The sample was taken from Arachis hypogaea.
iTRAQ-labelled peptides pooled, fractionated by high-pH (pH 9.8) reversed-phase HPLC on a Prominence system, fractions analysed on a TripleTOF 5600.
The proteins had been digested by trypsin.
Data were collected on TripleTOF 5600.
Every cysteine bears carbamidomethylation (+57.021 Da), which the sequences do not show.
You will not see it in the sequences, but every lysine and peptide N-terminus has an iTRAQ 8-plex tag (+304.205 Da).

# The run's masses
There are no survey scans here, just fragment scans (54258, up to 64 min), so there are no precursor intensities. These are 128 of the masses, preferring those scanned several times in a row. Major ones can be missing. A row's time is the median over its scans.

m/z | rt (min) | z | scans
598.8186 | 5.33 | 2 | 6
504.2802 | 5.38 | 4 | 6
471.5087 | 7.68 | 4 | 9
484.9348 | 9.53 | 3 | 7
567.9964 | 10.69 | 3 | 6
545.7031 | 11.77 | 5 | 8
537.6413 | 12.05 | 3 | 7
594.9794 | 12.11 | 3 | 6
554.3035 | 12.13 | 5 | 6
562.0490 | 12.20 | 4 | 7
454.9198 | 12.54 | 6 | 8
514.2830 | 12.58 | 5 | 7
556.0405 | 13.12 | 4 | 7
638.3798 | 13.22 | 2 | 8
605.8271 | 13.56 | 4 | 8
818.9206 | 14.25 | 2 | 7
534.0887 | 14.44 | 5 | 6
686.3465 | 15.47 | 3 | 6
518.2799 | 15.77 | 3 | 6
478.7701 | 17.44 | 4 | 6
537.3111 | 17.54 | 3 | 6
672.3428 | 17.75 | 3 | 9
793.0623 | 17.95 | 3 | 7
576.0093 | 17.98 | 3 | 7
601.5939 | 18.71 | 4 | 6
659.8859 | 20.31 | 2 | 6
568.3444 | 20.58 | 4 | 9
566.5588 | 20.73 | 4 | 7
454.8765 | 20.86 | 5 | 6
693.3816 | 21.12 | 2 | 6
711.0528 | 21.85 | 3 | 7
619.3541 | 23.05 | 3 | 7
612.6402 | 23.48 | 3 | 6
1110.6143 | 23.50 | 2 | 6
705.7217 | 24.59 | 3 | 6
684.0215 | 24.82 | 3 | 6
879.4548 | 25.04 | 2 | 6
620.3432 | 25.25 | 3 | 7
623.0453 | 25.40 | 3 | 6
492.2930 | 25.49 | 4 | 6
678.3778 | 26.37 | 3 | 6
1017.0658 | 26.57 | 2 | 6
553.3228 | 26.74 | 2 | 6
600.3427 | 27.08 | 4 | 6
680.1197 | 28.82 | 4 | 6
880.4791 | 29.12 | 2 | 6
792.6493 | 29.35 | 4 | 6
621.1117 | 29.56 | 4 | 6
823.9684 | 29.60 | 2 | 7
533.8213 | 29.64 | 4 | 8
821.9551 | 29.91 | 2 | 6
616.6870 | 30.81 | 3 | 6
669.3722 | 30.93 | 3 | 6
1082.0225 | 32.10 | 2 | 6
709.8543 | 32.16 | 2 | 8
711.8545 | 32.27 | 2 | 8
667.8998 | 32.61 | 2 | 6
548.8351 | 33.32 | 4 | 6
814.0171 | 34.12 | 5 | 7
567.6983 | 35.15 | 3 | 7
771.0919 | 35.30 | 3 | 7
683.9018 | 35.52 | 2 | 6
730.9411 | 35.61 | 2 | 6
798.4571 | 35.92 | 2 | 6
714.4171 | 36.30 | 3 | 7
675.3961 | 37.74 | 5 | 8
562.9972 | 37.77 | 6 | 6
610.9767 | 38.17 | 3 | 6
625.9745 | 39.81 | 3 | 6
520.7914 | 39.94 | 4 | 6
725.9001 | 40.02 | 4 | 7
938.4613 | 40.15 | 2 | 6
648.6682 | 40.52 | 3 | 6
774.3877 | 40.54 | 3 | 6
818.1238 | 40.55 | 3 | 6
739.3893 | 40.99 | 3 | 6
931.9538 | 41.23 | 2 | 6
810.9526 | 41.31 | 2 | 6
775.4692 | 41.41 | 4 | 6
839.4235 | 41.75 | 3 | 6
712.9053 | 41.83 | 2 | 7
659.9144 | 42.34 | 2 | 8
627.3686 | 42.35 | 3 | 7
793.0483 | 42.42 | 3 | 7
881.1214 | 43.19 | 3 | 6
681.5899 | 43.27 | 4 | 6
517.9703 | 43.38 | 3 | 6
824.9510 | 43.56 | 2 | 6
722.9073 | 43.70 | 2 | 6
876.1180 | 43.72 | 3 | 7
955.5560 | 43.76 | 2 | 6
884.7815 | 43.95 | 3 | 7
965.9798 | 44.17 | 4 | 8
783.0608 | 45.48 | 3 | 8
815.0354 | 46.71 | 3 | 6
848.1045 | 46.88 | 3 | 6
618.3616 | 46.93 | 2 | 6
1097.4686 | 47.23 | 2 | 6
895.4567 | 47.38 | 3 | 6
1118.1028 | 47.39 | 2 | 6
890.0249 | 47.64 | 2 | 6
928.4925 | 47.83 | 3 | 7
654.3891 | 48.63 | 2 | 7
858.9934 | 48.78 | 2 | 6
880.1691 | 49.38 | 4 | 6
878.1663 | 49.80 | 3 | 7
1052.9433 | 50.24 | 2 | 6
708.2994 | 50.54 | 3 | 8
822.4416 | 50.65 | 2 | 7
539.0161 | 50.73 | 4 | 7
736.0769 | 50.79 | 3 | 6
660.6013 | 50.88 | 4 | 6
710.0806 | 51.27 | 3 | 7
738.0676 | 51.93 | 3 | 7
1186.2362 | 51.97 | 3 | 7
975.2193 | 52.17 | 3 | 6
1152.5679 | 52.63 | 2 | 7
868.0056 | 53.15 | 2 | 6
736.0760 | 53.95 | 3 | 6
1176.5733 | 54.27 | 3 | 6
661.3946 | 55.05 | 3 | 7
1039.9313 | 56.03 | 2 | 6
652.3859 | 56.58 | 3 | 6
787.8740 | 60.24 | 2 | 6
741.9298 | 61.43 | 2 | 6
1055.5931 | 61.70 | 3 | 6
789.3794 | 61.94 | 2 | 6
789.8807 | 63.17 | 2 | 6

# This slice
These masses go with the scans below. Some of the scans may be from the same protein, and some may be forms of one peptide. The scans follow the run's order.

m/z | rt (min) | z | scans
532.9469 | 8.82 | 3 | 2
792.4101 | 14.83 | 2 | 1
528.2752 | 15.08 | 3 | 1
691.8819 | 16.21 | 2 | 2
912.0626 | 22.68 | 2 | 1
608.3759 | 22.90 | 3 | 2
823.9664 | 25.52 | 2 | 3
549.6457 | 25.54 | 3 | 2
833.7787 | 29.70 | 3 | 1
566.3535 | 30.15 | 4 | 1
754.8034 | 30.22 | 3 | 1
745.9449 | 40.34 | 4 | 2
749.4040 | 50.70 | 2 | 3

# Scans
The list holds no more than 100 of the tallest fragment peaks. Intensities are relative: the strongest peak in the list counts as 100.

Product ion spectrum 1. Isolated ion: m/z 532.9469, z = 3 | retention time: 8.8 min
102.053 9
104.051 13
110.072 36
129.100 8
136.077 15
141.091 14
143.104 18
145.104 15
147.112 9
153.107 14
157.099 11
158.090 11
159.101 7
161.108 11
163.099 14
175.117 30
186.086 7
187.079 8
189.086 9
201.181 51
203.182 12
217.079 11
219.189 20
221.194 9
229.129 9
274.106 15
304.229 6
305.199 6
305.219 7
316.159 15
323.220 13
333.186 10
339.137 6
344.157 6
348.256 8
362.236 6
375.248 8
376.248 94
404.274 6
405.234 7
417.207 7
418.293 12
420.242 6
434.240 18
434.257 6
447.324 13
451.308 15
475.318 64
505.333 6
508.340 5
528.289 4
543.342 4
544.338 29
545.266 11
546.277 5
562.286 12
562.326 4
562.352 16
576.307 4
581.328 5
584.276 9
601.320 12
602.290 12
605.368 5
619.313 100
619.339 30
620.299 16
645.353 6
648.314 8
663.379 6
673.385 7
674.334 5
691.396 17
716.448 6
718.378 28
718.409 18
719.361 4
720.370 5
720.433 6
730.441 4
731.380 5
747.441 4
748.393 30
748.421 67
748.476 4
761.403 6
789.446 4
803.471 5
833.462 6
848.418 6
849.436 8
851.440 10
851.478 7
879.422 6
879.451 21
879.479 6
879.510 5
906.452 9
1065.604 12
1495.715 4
Assigned peaks: 175.12 [y1 +R], 333.19 [y3 +SA], 434.24 [y4 +T], 562.29 [y5 +Q], 619.31 [y6 +G], 718.38 [y7 +V], 849.44 [y8 +M], 906.45 [y9 +G], 376.25 [b1 +A], 475.32 [b2 +V], 562.35 [b3 +S], 691.40 [b4 +E], 748.42 [b5 +G], 879.45 [b6 +M], 158.09 [y1-NH3], 229.13 [y2-NH3], 316.16 [y3-NH3], 417.21 [y4-NH3], 545.27 [y5-NH3], 602.29 [y6-NH3], 544.34 [b3-H2O], 673.39 [b4-H2O], 348.26 [a1], 447.32 [a2], 186.09 [internal-GQ], 189.09 [internal-TS], 217.08 [internal-SE], 104.05 [Imm-M]
Call: AVSEGMVGQTSAR, 0.99
From: RuvB-like helicase (Ahy_B07g088865, A0A444YFM1)

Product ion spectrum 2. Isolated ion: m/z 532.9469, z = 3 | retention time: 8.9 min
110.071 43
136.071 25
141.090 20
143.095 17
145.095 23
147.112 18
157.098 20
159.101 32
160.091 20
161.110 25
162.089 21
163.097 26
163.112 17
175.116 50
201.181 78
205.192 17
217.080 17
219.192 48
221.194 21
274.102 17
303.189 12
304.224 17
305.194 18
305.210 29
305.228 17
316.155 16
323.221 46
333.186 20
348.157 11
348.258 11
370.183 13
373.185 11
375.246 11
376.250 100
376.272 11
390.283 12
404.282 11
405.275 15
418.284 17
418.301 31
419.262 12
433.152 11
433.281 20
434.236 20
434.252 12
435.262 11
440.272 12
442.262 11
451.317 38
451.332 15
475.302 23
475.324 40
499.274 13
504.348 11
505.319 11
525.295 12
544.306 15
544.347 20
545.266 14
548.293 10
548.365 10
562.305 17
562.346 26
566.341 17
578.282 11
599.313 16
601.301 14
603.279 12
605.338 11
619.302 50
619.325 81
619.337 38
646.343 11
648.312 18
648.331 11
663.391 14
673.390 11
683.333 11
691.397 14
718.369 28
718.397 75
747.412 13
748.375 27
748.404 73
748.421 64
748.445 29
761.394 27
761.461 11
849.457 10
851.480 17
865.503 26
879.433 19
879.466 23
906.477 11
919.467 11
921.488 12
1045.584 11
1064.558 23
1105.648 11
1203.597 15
Same precursor as scan 1 and at about the same time. Shared peaks include scan 1's b3, b4, b5, b6, y1, y3, y4 and y6.
Assigned peaks: 175.12 [y1 +R], 333.19 [y3 +SA], 434.24 [y4 +T], 562.31 [y5 +Q], 619.33 [y6 +G], 718.40 [y7 +V], 376.25 [b1 +A], 475.32 [b2 +V], 562.35 [b3 +S], 691.40 [b4 +E], 748.42 [b5 +G], 879.47 [b6 +M], 545.27 [y5-NH3], 601.30 [y6-H2O], 1203.60 [y12-H2O], 544.35 [b3-H2O], 673.39 [b4-H2O], 348.26 [a1], 316.16 [internal-VSE]
Call: AVSEGMVGQTSAR, 0.99
From: RuvB-like helicase (Ahy_B07g088865, A0A444YFM1)

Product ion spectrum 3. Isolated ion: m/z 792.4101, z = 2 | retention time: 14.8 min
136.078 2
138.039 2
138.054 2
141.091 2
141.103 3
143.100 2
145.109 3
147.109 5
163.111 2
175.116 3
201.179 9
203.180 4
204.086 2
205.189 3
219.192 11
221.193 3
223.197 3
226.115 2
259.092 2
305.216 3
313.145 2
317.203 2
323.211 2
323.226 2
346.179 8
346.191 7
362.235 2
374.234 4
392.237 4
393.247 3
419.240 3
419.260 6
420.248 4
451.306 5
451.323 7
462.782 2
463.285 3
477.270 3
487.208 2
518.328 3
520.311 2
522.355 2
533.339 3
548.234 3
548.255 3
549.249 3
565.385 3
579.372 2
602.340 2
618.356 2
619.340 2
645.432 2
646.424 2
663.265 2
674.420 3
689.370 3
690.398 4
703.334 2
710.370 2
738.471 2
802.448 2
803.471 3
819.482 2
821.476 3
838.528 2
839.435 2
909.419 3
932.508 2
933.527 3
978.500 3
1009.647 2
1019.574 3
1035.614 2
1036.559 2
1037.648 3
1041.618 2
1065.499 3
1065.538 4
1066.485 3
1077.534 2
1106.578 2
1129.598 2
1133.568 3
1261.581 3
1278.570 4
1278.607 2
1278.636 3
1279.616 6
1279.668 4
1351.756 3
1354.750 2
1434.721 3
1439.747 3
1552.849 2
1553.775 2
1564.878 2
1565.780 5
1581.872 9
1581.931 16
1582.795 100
Assigned peaks: nothing assigned
Call: unknown

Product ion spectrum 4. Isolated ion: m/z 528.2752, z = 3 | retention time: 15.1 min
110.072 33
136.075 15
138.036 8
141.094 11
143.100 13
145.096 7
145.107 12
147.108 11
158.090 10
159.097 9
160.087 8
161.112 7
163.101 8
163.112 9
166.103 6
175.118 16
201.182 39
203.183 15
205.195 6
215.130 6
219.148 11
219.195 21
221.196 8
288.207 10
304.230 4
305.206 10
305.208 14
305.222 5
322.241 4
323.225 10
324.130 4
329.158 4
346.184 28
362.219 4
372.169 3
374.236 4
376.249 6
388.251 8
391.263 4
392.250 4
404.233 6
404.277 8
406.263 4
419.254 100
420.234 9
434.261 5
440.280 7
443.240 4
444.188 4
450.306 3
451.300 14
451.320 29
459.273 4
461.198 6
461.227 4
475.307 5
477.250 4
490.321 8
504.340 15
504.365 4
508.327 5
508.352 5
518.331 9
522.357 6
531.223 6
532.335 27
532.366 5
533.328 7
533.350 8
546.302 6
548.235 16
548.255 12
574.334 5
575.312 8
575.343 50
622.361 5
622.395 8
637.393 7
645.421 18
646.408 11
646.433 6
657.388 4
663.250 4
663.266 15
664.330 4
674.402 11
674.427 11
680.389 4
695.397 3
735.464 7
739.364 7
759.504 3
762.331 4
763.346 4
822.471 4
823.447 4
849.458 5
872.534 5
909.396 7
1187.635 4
Assigned peaks: 175.12 [y1 +R], 346.18 [y3 +GN], 548.24 [y5 +SN[+0.9840]], 663.27 [y6 +D], 762.33 [y7 +V], 909.40 [y8 +F], 419.25 [b1 +N], 518.33 [b2 +V], 575.34 [b3 +G], 674.40 [b4 +V], 158.09 [y1-NH3], 329.16 [y3-NH3], 444.19 [y4-NH3], 531.22 [y5-NH3], 657.39 [b4-NH3], 391.26 [a1], 490.32 [a2], 305.21 [whole tag]
Call: NVGVFVDSN[+0.9840]GNR, 0.98
From: Miraculin (Ahy_B05g074359, A0A444YYM6)

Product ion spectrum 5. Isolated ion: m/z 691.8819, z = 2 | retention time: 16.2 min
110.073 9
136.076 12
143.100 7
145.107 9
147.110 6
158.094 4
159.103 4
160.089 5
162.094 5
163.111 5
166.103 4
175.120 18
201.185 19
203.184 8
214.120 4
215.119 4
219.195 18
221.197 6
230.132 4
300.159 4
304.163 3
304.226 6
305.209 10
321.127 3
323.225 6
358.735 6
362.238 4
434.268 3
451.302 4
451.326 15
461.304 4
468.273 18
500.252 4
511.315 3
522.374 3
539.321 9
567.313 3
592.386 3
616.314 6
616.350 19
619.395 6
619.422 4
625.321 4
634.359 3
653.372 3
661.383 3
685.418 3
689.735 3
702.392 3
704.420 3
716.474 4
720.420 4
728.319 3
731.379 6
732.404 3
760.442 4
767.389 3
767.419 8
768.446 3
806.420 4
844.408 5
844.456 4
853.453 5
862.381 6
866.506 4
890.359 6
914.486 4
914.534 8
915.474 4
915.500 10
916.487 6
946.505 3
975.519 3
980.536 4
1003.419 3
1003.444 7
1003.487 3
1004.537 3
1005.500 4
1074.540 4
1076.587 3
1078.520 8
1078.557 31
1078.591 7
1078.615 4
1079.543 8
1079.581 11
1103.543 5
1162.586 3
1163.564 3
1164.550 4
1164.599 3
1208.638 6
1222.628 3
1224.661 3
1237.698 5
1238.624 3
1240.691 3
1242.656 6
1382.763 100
Assigned peaks: 175.12 [y1 +R], 304.16 [y2 +E], 616.35 [y5 +VNV], 731.38 [y6 +D], 844.46 [y7 +L], 915.50 [y8 +A], 468.27 [b1 +Y], 539.32 [b2 +A], 767.42 [b4 +LD], 866.51 [b5 +V], 980.54 [b6 +N], 1208.64 [b8 +VE], 158.09 [y1-NH3], 500.25 [y4-NH3], 300.16 [y5-NH3²⁺], 511.32 [a2], 1382.76 [precursor], 136.08 [Imm-Y]
Call: YALDVNVER, 0.99
From: non-specific serine/threonine protein kinase (Ahy_A09g041888, A0A445BE42)

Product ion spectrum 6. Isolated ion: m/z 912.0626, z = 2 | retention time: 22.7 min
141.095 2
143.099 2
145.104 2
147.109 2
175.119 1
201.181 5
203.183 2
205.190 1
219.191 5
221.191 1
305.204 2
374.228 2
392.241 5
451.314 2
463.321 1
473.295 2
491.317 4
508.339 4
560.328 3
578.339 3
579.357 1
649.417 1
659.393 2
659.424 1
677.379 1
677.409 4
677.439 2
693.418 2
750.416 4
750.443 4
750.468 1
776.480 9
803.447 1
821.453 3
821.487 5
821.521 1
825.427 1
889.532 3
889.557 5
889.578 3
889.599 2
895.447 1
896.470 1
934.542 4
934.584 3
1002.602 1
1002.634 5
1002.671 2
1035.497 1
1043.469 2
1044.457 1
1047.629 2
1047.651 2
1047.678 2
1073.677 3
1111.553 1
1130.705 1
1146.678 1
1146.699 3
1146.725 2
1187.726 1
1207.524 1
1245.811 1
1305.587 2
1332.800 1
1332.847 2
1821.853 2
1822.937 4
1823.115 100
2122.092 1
Assigned peaks: 451.31 [y1 +K], 508.34 [y2 +G], 693.42 [y4 +GQ], 750.44 [y5 +G], 821.49 [y6 +A], 1047.65 [y8 +LL], 1146.73 [y9 +V], 1332.80 [y11 +SV], 392.24 [b1 +S], 491.32 [b2 +V], 578.34 [b3 +S], 677.41 [b4 +V], 776.48 [b5 +V], 889.56 [b6 +L], 1002.63 [b7 +L], 1073.68 [b8 +A], 1130.71 [b9 +G], 1187.73 [b10 +G], 473.30 [b2-H2O], 560.33 [b3-H2O], 659.39 [b4-H2O], 463.32 [a2], 649.42 [a4], 1823.12 [precursor]
Call: SVSVVLLAGGQGK, 0.99
From: 2-C-methyl-D-erythritol 4-phosphate cytidylyltransferase, chloroplastic (Ahy_B01g056256, A0A445AYE6)

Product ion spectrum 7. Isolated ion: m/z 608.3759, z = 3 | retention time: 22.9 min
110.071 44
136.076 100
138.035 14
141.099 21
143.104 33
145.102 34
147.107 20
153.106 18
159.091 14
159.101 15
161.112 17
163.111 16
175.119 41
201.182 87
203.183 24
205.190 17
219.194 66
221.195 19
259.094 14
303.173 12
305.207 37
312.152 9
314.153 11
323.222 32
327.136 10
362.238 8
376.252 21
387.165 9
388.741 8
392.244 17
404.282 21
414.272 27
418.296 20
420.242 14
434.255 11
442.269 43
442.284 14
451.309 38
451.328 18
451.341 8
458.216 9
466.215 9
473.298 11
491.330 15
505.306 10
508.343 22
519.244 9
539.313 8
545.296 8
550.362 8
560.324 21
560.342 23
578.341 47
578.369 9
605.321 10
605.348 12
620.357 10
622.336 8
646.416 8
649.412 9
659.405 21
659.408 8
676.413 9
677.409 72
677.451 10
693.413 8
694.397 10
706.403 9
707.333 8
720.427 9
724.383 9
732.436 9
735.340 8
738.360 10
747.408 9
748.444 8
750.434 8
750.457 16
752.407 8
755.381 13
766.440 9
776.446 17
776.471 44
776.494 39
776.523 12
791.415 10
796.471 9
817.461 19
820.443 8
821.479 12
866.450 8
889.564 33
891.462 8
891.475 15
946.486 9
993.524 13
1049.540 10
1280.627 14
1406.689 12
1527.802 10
Same neutral mass as scan 6, in a different charge state and at about the same time. Recurring here: scan 6's b4, b5, b6, y1, y2, y4, y5 and y6.
Assigned peaks: 451.31 [y1 +K], 508.34 [y2 +G], 693.41 [y4 +GQ], 750.43 [y5 +G], 821.48 [y6 +A], 392.24 [b1 +S], 578.34 [b3 +VS], 677.41 [b4 +V], 776.47 [b5 +V], 889.56 [b6 +L], 473.30 [b2-H2O], 560.34 [b3-H2O], 659.41 [b4-H2O], 649.41 [a4]
Call: SVSVVLLAGGQGK, 0.99
From: 2-C-methyl-D-erythritol 4-phosphate cytidylyltransferase, chloroplastic (Ahy_B01g056256, A0A445AYE6)

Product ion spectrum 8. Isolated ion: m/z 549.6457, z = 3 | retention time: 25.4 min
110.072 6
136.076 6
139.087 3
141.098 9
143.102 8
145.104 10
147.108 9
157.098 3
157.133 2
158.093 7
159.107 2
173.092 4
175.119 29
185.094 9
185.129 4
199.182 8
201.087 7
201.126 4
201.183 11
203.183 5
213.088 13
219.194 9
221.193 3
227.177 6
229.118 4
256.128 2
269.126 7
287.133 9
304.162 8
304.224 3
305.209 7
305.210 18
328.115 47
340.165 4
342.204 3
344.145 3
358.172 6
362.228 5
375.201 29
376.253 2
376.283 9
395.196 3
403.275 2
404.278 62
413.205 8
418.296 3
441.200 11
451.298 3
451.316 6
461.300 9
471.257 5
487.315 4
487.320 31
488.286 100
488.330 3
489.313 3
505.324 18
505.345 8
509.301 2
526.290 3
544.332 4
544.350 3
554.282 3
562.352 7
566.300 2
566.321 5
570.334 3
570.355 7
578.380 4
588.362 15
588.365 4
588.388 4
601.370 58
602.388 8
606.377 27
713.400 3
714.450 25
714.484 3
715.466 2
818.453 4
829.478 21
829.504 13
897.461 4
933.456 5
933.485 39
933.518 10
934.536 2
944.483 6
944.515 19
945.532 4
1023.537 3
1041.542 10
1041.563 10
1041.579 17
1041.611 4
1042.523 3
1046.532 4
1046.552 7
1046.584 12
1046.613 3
Assigned peaks: 175.12 [y1 +R], 304.16 [y2 +E], 375.20 [y3 +A], 488.29 [y4 +L], 601.37 [y5 +I], 714.45 [y6 +L], 829.48 [y7 +D], 944.52 [y8 +D], 1041.56 [y9 +P], 404.28 [b1 +V], 505.32 [b2 +T], 606.38 [b3 +T], 818.45 [b5 +PD], 933.49 [b6 +D], 1046.55 [b7 +L], 158.09 [y1-NH3], 287.13 [y2-NH3], 358.17 [y3-NH3], 471.26 [y4-NH3], 1023.54 [y9-H2O], 487.32 [b2-H2O], 588.37 [b3-H2O], 376.28 [a1], 578.38 [a3], 157.13 [internal-LA-CO], 173.09 [internal-AE-CO], 185.09 [internal-PD-CO], 185.13 [internal-LA], 199.18 [internal-LI-CO], 201.09 [internal-AE], 201.13 [internal-DL-CO], 213.09 [internal-PD], 227.18 [internal-LI], 229.12 [internal-DL], 328.12 [internal-PDD], 342.20 [internal-DLI], 344.15 [internal-DDL], 441.20 [internal-PDDL], 554.28 [internal-PDDLI], 305.21 [whole tag]
Call: VTTPDDLILAER, 0.99
From: 2-C-methyl-D-erythritol 4-phosphate cytidylyltransferase, chloroplastic (Ahy_B01g056256, A0A445AYE6)

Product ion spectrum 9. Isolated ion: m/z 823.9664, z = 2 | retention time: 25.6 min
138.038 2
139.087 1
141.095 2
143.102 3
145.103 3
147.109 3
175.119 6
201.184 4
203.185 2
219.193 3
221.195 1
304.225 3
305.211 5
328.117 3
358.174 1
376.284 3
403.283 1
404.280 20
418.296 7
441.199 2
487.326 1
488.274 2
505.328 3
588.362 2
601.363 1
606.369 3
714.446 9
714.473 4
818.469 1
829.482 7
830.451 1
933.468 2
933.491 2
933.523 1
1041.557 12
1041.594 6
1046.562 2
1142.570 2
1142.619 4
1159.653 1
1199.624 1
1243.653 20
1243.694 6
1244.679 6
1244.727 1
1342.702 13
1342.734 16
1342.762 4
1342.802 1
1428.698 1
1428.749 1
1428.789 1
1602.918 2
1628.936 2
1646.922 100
The same neutral mass as scan 8, in a different charge state and at about the same time. Shared peaks include scan 8's b6, b7, y1, y4, y5, y6, y7 and y9.
Assigned peaks: 175.12 [y1 +R], 488.27 [y4 +LAE], 601.36 [y5 +I], 714.45 [y6 +L], 829.48 [y7 +D], 1041.56 [y9 +PD], 1142.62 [y10 +T], 1243.65 [y11 +T], 404.28 [b1 +V], 505.33 [b2 +T], 606.37 [b3 +T], 818.47 [b5 +PD], 933.49 [b6 +D], 1046.56 [b7 +L], 1159.65 [b8 +I], 358.17 [y3-NH3], 487.33 [b2-H2O], 588.36 [b3-H2O], 376.28 [a1], 1646.92 [precursor], 441.20 [internal-PDDL], 305.21 [whole tag]
Call: VTTPDDLILAER, 0.99
From: 2-C-methyl-D-erythritol 4-phosphate cytidylyltransferase, chloroplastic (Ahy_B01g056256, A0A445AYE6)

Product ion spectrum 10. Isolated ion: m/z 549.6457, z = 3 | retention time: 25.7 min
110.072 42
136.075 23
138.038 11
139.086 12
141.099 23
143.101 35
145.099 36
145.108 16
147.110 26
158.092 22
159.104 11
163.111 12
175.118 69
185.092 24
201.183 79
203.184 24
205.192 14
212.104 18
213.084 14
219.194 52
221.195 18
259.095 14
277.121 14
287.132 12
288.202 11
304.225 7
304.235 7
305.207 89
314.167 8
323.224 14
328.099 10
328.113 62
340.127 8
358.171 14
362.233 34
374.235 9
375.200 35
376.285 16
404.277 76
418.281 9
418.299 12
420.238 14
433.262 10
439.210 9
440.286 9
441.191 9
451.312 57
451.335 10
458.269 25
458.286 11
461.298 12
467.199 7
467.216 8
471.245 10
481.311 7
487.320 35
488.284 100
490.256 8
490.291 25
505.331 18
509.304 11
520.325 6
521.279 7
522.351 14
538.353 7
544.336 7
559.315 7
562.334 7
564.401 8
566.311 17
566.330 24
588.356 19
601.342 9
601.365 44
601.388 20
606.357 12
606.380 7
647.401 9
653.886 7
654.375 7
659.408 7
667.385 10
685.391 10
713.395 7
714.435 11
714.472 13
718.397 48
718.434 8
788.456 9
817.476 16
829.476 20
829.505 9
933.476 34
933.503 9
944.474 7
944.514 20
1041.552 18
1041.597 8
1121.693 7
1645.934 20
Same precursor as scan 8 and at about the same time. Shared peaks include scan 8's b6, y1, y3, y4, y5, y7, y8 and y9.
Assigned peaks: 175.12 [y1 +R], 375.20 [y3 +AE], 488.28 [y4 +L], 601.37 [y5 +I], 829.48 [y7 +DL], 944.51 [y8 +D], 1041.55 [y9 +P], 521.28 [y9²⁺], 404.28 [b1 +V], 505.33 [b2 +T], 606.38 [b3 +T], 933.48 [b6 +PDD], 158.09 [y1-NH3], 287.13 [y2-NH3], 358.17 [y3-NH3], 487.32 [b2-H2O], 588.36 [b3-H2O], 376.29 [a1], 328.11 [internal-PDD]
Call: VTTPDDLILAER, 0.99
From: 2-C-methyl-D-erythritol 4-phosphate cytidylyltransferase, chloroplastic (Ahy_B01g056256, A0A445AYE6)

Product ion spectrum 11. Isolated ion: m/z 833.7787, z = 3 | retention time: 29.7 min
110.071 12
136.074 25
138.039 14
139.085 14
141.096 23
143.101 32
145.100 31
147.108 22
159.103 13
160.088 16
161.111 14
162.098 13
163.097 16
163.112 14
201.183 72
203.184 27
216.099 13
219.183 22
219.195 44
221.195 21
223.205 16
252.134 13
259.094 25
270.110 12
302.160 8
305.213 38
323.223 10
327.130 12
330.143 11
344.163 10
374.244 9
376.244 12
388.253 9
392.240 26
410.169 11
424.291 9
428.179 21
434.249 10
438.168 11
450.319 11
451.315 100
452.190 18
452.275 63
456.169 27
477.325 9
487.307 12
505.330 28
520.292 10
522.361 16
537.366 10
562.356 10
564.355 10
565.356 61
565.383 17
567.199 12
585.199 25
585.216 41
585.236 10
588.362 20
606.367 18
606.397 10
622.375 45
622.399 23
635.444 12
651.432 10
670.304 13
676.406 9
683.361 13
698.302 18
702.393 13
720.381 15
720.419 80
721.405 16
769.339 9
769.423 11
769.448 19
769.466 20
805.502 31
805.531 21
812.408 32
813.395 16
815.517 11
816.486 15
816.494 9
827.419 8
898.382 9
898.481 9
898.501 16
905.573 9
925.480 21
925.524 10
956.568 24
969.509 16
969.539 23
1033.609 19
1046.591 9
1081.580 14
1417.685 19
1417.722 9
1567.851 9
Assigned peaks: 451.32 [y1 +K], 565.36 [y2 +N], 622.38 [y3 +G], 769.45 [y4 +F], 898.50 [y5 +E], 969.54 [y6 +A], 392.24 [b1 +S], 505.33 [b2 +L], 606.37 [b3 +T], 720.42 [b4 +N], 1417.72 [b11], 588.36 [b3-H2O], 816.49 [b5-NH3], 477.33 [a2], 327.13 [internal-PN[+0.9840]GG], 456.17 [internal-PN[+0.9840]GGE], 585.22 [internal-PN[+0.9840]GGEE], 305.21 [whole tag]
Call: SLTNLPN[+0.9840]GGEEIAEFGNK, 0.85
From: SAM domain-containing protein (Ahy_Scaffold8g108534, A0A444WNF1)

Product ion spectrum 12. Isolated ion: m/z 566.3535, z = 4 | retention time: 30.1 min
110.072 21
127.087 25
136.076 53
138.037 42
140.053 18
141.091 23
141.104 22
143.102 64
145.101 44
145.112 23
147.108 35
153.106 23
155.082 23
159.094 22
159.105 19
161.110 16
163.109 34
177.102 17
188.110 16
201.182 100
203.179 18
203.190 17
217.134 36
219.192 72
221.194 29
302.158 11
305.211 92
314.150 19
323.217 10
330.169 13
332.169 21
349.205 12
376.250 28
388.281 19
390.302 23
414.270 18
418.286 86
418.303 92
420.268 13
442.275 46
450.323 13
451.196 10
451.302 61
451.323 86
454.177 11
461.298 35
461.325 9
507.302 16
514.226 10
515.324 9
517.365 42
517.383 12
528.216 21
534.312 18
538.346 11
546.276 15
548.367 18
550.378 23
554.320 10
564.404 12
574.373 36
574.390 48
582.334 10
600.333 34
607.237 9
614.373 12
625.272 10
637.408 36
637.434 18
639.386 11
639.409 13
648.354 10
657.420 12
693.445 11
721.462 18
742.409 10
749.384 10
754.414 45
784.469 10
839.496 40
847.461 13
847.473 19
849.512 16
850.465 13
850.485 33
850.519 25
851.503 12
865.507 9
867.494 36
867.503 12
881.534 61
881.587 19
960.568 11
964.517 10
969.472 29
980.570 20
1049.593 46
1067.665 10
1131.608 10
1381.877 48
Assigned peaks: 451.32 [y1 +K], 550.38 [y2 +V], 637.41 [y3 +S], 881.53 [y5 +PF], 657.42 [y6²⁺ +K], 418.30 [b1 +I], 517.37 [b2 +V], 574.39 [b3 +G], 721.46 [b4 +F], 850.49 [b5 +E], 1381.88 [b7 +VK], 390.30 [a1], 305.21 [whole tag]
Call: IVGFEVKPFSVK, 0.99
From: Transmembrane 9 superfamily member (Ahy_A06g030568, A0A445CWN8)

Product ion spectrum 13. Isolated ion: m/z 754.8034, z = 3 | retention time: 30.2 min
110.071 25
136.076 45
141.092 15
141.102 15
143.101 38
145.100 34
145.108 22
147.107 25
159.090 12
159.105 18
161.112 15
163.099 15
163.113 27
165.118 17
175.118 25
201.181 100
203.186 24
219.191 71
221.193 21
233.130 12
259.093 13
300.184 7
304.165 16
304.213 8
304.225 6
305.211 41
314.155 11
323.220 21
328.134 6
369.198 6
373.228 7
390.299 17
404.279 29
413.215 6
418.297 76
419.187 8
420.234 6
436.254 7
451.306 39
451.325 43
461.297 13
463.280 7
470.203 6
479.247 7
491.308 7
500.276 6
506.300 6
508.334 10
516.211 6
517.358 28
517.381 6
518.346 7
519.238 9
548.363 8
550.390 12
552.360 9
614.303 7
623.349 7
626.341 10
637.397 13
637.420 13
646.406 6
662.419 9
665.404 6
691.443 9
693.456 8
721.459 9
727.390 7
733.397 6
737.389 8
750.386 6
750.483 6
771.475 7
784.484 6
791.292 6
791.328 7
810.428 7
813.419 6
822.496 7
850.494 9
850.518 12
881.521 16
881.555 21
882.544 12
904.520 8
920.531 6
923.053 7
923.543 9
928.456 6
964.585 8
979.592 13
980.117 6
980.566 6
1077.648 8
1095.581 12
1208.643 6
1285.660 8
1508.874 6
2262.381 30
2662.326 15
The same neutral mass as scan 12, in a different charge state and at about the same time. Shared peaks include that scan's b1, b2, b4, b5, y1, y2 and y3.
Assigned peaks: 451.33 [y1 +K], 550.39 [y2 +V], 637.42 [y3 +S], 784.48 [y4 +F], 881.56 [y5 +P], 771.48 [y8²⁺ +EVK], 923.05 [y11²⁺ +VGF], 418.30 [b1 +I], 517.36 [b2 +V], 721.46 [b4 +GF], 850.49 [b5 +E], 691.44 [b7²⁺ +VK], 390.30 [a1], 693.46 [a4], 305.21 [whole tag]
Call: IVGFEVKPFSVK, 0.99
From: Transmembrane 9 superfamily member (Ahy_A06g030568, A0A445CWN8)

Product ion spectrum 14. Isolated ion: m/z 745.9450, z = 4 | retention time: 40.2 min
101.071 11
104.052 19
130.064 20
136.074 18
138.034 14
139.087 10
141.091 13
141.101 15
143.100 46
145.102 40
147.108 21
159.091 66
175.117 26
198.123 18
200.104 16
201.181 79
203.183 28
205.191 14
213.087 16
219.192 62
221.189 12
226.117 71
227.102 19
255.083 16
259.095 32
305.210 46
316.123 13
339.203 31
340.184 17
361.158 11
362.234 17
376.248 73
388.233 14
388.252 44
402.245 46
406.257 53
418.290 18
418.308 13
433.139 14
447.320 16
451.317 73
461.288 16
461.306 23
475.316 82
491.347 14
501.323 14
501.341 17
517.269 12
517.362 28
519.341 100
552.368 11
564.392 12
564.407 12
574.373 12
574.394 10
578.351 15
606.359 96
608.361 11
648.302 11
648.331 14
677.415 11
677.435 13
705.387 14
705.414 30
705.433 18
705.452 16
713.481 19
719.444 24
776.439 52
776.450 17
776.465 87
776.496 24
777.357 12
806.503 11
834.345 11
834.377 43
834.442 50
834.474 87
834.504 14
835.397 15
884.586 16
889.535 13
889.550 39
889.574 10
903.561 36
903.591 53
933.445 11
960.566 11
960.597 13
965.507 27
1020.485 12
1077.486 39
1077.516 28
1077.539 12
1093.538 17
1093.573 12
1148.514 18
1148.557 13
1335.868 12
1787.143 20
Assigned peaks: 451.32 [y1 +K], 564.41 [y2 +L], 903.59 [y5 +PEL], 1335.87 [y6 +K], 1787.14 [y10], 406.26 [b1 +T], 519.34 [b2 +L], 705.43 [b3 +W], 834.47 [b4 +E], 965.51 [b5 +M], 1093.57 [b6 +Q], 501.34 [b2-H2O], 491.35 [a2], 677.44 [a3], 339.20 [internal-PQI], 340.18 [internal-PEL], 884.59 [internal-PQIIK], 101.07 [Imm-Q], 104.05 [Imm-M], 159.09 [Imm-W], 305.21 [whole tag]
Call: TLWEMQTPQIIKPELLK, 0.99
From: 2-C-methyl-D-erythritol 4-phosphate cytidylyltransferase, chloroplastic (Ahy_B01g056256, A0A445AYE6)
Probably co-isolated: AVMIGLAQAGSVGEMDINR/3 at m/z 746.06, with 175.12 [y1], 402.25 [y3], 475.32 [b2], 517.27 [y4], 606.36 [b3], 719.44 [b4], 776.47 [b5], 777.36 [y6], 834.38 [y7], 889.55 [b6], 933.45 [y8], 1020.49 [y9]

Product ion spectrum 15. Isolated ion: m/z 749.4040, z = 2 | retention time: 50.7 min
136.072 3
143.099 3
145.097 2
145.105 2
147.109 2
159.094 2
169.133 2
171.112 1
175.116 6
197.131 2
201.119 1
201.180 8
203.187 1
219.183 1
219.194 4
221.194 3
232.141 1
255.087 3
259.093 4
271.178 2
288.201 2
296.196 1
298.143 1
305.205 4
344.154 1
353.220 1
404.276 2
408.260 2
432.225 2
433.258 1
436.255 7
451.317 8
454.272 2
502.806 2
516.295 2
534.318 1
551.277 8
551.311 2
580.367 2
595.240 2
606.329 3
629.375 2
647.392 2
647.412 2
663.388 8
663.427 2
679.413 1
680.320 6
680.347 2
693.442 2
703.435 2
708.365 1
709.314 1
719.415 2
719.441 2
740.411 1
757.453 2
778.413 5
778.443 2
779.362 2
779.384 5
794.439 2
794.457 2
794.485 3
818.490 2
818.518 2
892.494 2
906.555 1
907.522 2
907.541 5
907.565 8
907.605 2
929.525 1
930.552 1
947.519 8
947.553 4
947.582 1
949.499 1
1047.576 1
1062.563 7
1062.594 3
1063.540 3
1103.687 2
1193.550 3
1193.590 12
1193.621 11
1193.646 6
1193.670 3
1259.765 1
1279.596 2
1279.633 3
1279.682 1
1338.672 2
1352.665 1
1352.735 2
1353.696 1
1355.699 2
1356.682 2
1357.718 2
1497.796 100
Assigned peaks: 175.12 [y1 +R], 288.20 [y2 +L], 606.33 [y5 +GNF], 719.42 [y6 +I], 818.49 [y7 +V], 947.52 [y8 +E], 1062.56 [y9 +D], 436.26 [b1 +M], 551.28 [b2 +D], 680.32 [b3 +E], 779.38 [b4 +V], 949.50 [b6 +IG], 1063.54 [b7 +N], 271.18 [y2-NH3], 929.53 [y8-H2O], 1193.59 [b8-NH3], 408.26 [a1], 740.41 [precursor-H2O²⁺], 1497.80 [precursor], 432.23 [internal-IGNF]
Call: MDEVIGNFLR, 0.99
From: Dynamin-related protein 3A (Ahy_B10g101201, A0A444WZ08)

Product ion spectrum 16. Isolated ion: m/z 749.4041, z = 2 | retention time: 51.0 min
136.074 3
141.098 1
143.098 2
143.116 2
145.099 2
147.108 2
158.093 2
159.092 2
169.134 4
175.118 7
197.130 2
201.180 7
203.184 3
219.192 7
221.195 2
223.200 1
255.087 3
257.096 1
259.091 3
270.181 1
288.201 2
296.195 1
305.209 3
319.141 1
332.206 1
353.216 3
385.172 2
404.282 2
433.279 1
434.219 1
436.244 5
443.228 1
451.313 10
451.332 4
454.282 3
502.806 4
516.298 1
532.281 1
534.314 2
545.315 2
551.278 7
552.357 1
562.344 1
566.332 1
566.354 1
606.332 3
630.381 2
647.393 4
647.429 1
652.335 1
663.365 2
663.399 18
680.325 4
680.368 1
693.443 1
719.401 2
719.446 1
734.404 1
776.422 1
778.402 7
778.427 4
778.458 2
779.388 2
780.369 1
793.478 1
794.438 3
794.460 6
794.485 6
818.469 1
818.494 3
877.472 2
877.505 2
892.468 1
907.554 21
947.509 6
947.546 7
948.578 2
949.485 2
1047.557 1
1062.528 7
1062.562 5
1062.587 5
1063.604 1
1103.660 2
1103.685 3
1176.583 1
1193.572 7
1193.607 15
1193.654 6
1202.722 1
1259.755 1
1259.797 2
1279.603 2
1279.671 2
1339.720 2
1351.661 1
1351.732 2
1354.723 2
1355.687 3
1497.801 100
The same precursor as scan 15 and at about the same time. Recurring here: that scan's b3, b4, b6, y1, y2, y5, y7 and y9.
Assigned peaks: 175.12 [y1 +R], 288.20 [y2 +L], 606.33 [y5 +GNF], 818.49 [y7 +VI], 947.55 [y8 +E], 1062.56 [y9 +D], 551.28 [b2 +MD], 680.33 [b3 +E], 779.39 [b4 +V], 892.47 [b5 +I], 949.49 [b6 +G], 158.09 [y1-NH3], 532.28 [y4-NH3], 1193.57 [b8-NH3], 652.34 [a3], 1497.80 [precursor], 305.21 [whole tag]
Call: MDEVIGNFLR, 0.90
From: Dynamin-related protein 3A (Ahy_B10g101201, A0A444WZ08)

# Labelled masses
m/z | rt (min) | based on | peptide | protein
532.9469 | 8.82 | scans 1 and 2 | AVSEGMVGQTSAR | RuvB-like helicase (A0A444YFM1)
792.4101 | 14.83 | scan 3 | unknown | -
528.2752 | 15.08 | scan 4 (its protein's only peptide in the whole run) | NVGVFVDSN[+0.9840]GNR | Miraculin (A0A444YYM6) (rests on one peptide)
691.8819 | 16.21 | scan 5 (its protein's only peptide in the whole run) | YALDVNVER | non-specific serine/threonine protein kinase (A0A445BE42) (rests on one peptide)
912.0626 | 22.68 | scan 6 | SVSVVLLAGGQGK | 2-C-methyl-D-erythritol 4-phosphate cytidylyltransferase, chloroplastic (A0A445AYE6)
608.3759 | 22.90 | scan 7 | SVSVVLLAGGQGK | 2-C-methyl-D-erythritol 4-phosphate cytidylyltransferase, chloroplastic (A0A445AYE6)
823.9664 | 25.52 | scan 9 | VTTPDDLILAER | 2-C-methyl-D-erythritol 4-phosphate cytidylyltransferase, chloroplastic (A0A445AYE6)
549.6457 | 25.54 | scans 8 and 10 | VTTPDDLILAER | 2-C-methyl-D-erythritol 4-phosphate cytidylyltransferase, chloroplastic (A0A445AYE6)
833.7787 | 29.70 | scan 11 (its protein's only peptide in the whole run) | SLTNLPN[+0.9840]GGEEIAEFGNK | SAM domain-containing protein (A0A444WNF1) (rests on one peptide)
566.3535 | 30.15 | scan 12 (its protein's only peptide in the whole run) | IVGFEVKPFSVK | Transmembrane 9 superfamily member (A0A445CWN8) (rests on one peptide)
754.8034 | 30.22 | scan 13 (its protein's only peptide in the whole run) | IVGFEVKPFSVK | Transmembrane 9 superfamily member (A0A445CWN8) (rests on one peptide)
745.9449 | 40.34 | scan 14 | TLWEMQTPQIIKPELLK | 2-C-methyl-D-erythritol 4-phosphate cytidylyltransferase, chloroplastic (A0A445AYE6)
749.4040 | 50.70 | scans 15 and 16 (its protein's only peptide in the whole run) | MDEVIGNFLR | Dynamin-related protein 3A (A0A444WZ08) (rests on one peptide)

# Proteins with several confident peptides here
- Scans 6, 7, 8, 9, 10 and 14: 3 peptides of 2-C-methyl-D-erythritol 4-phosphate cytidylyltransferase, chloroplastic (Ahy_B01g056256, A0A445AYE6). These scans cover residues 93-105, 271-287 and 326-337 of its 348 residues.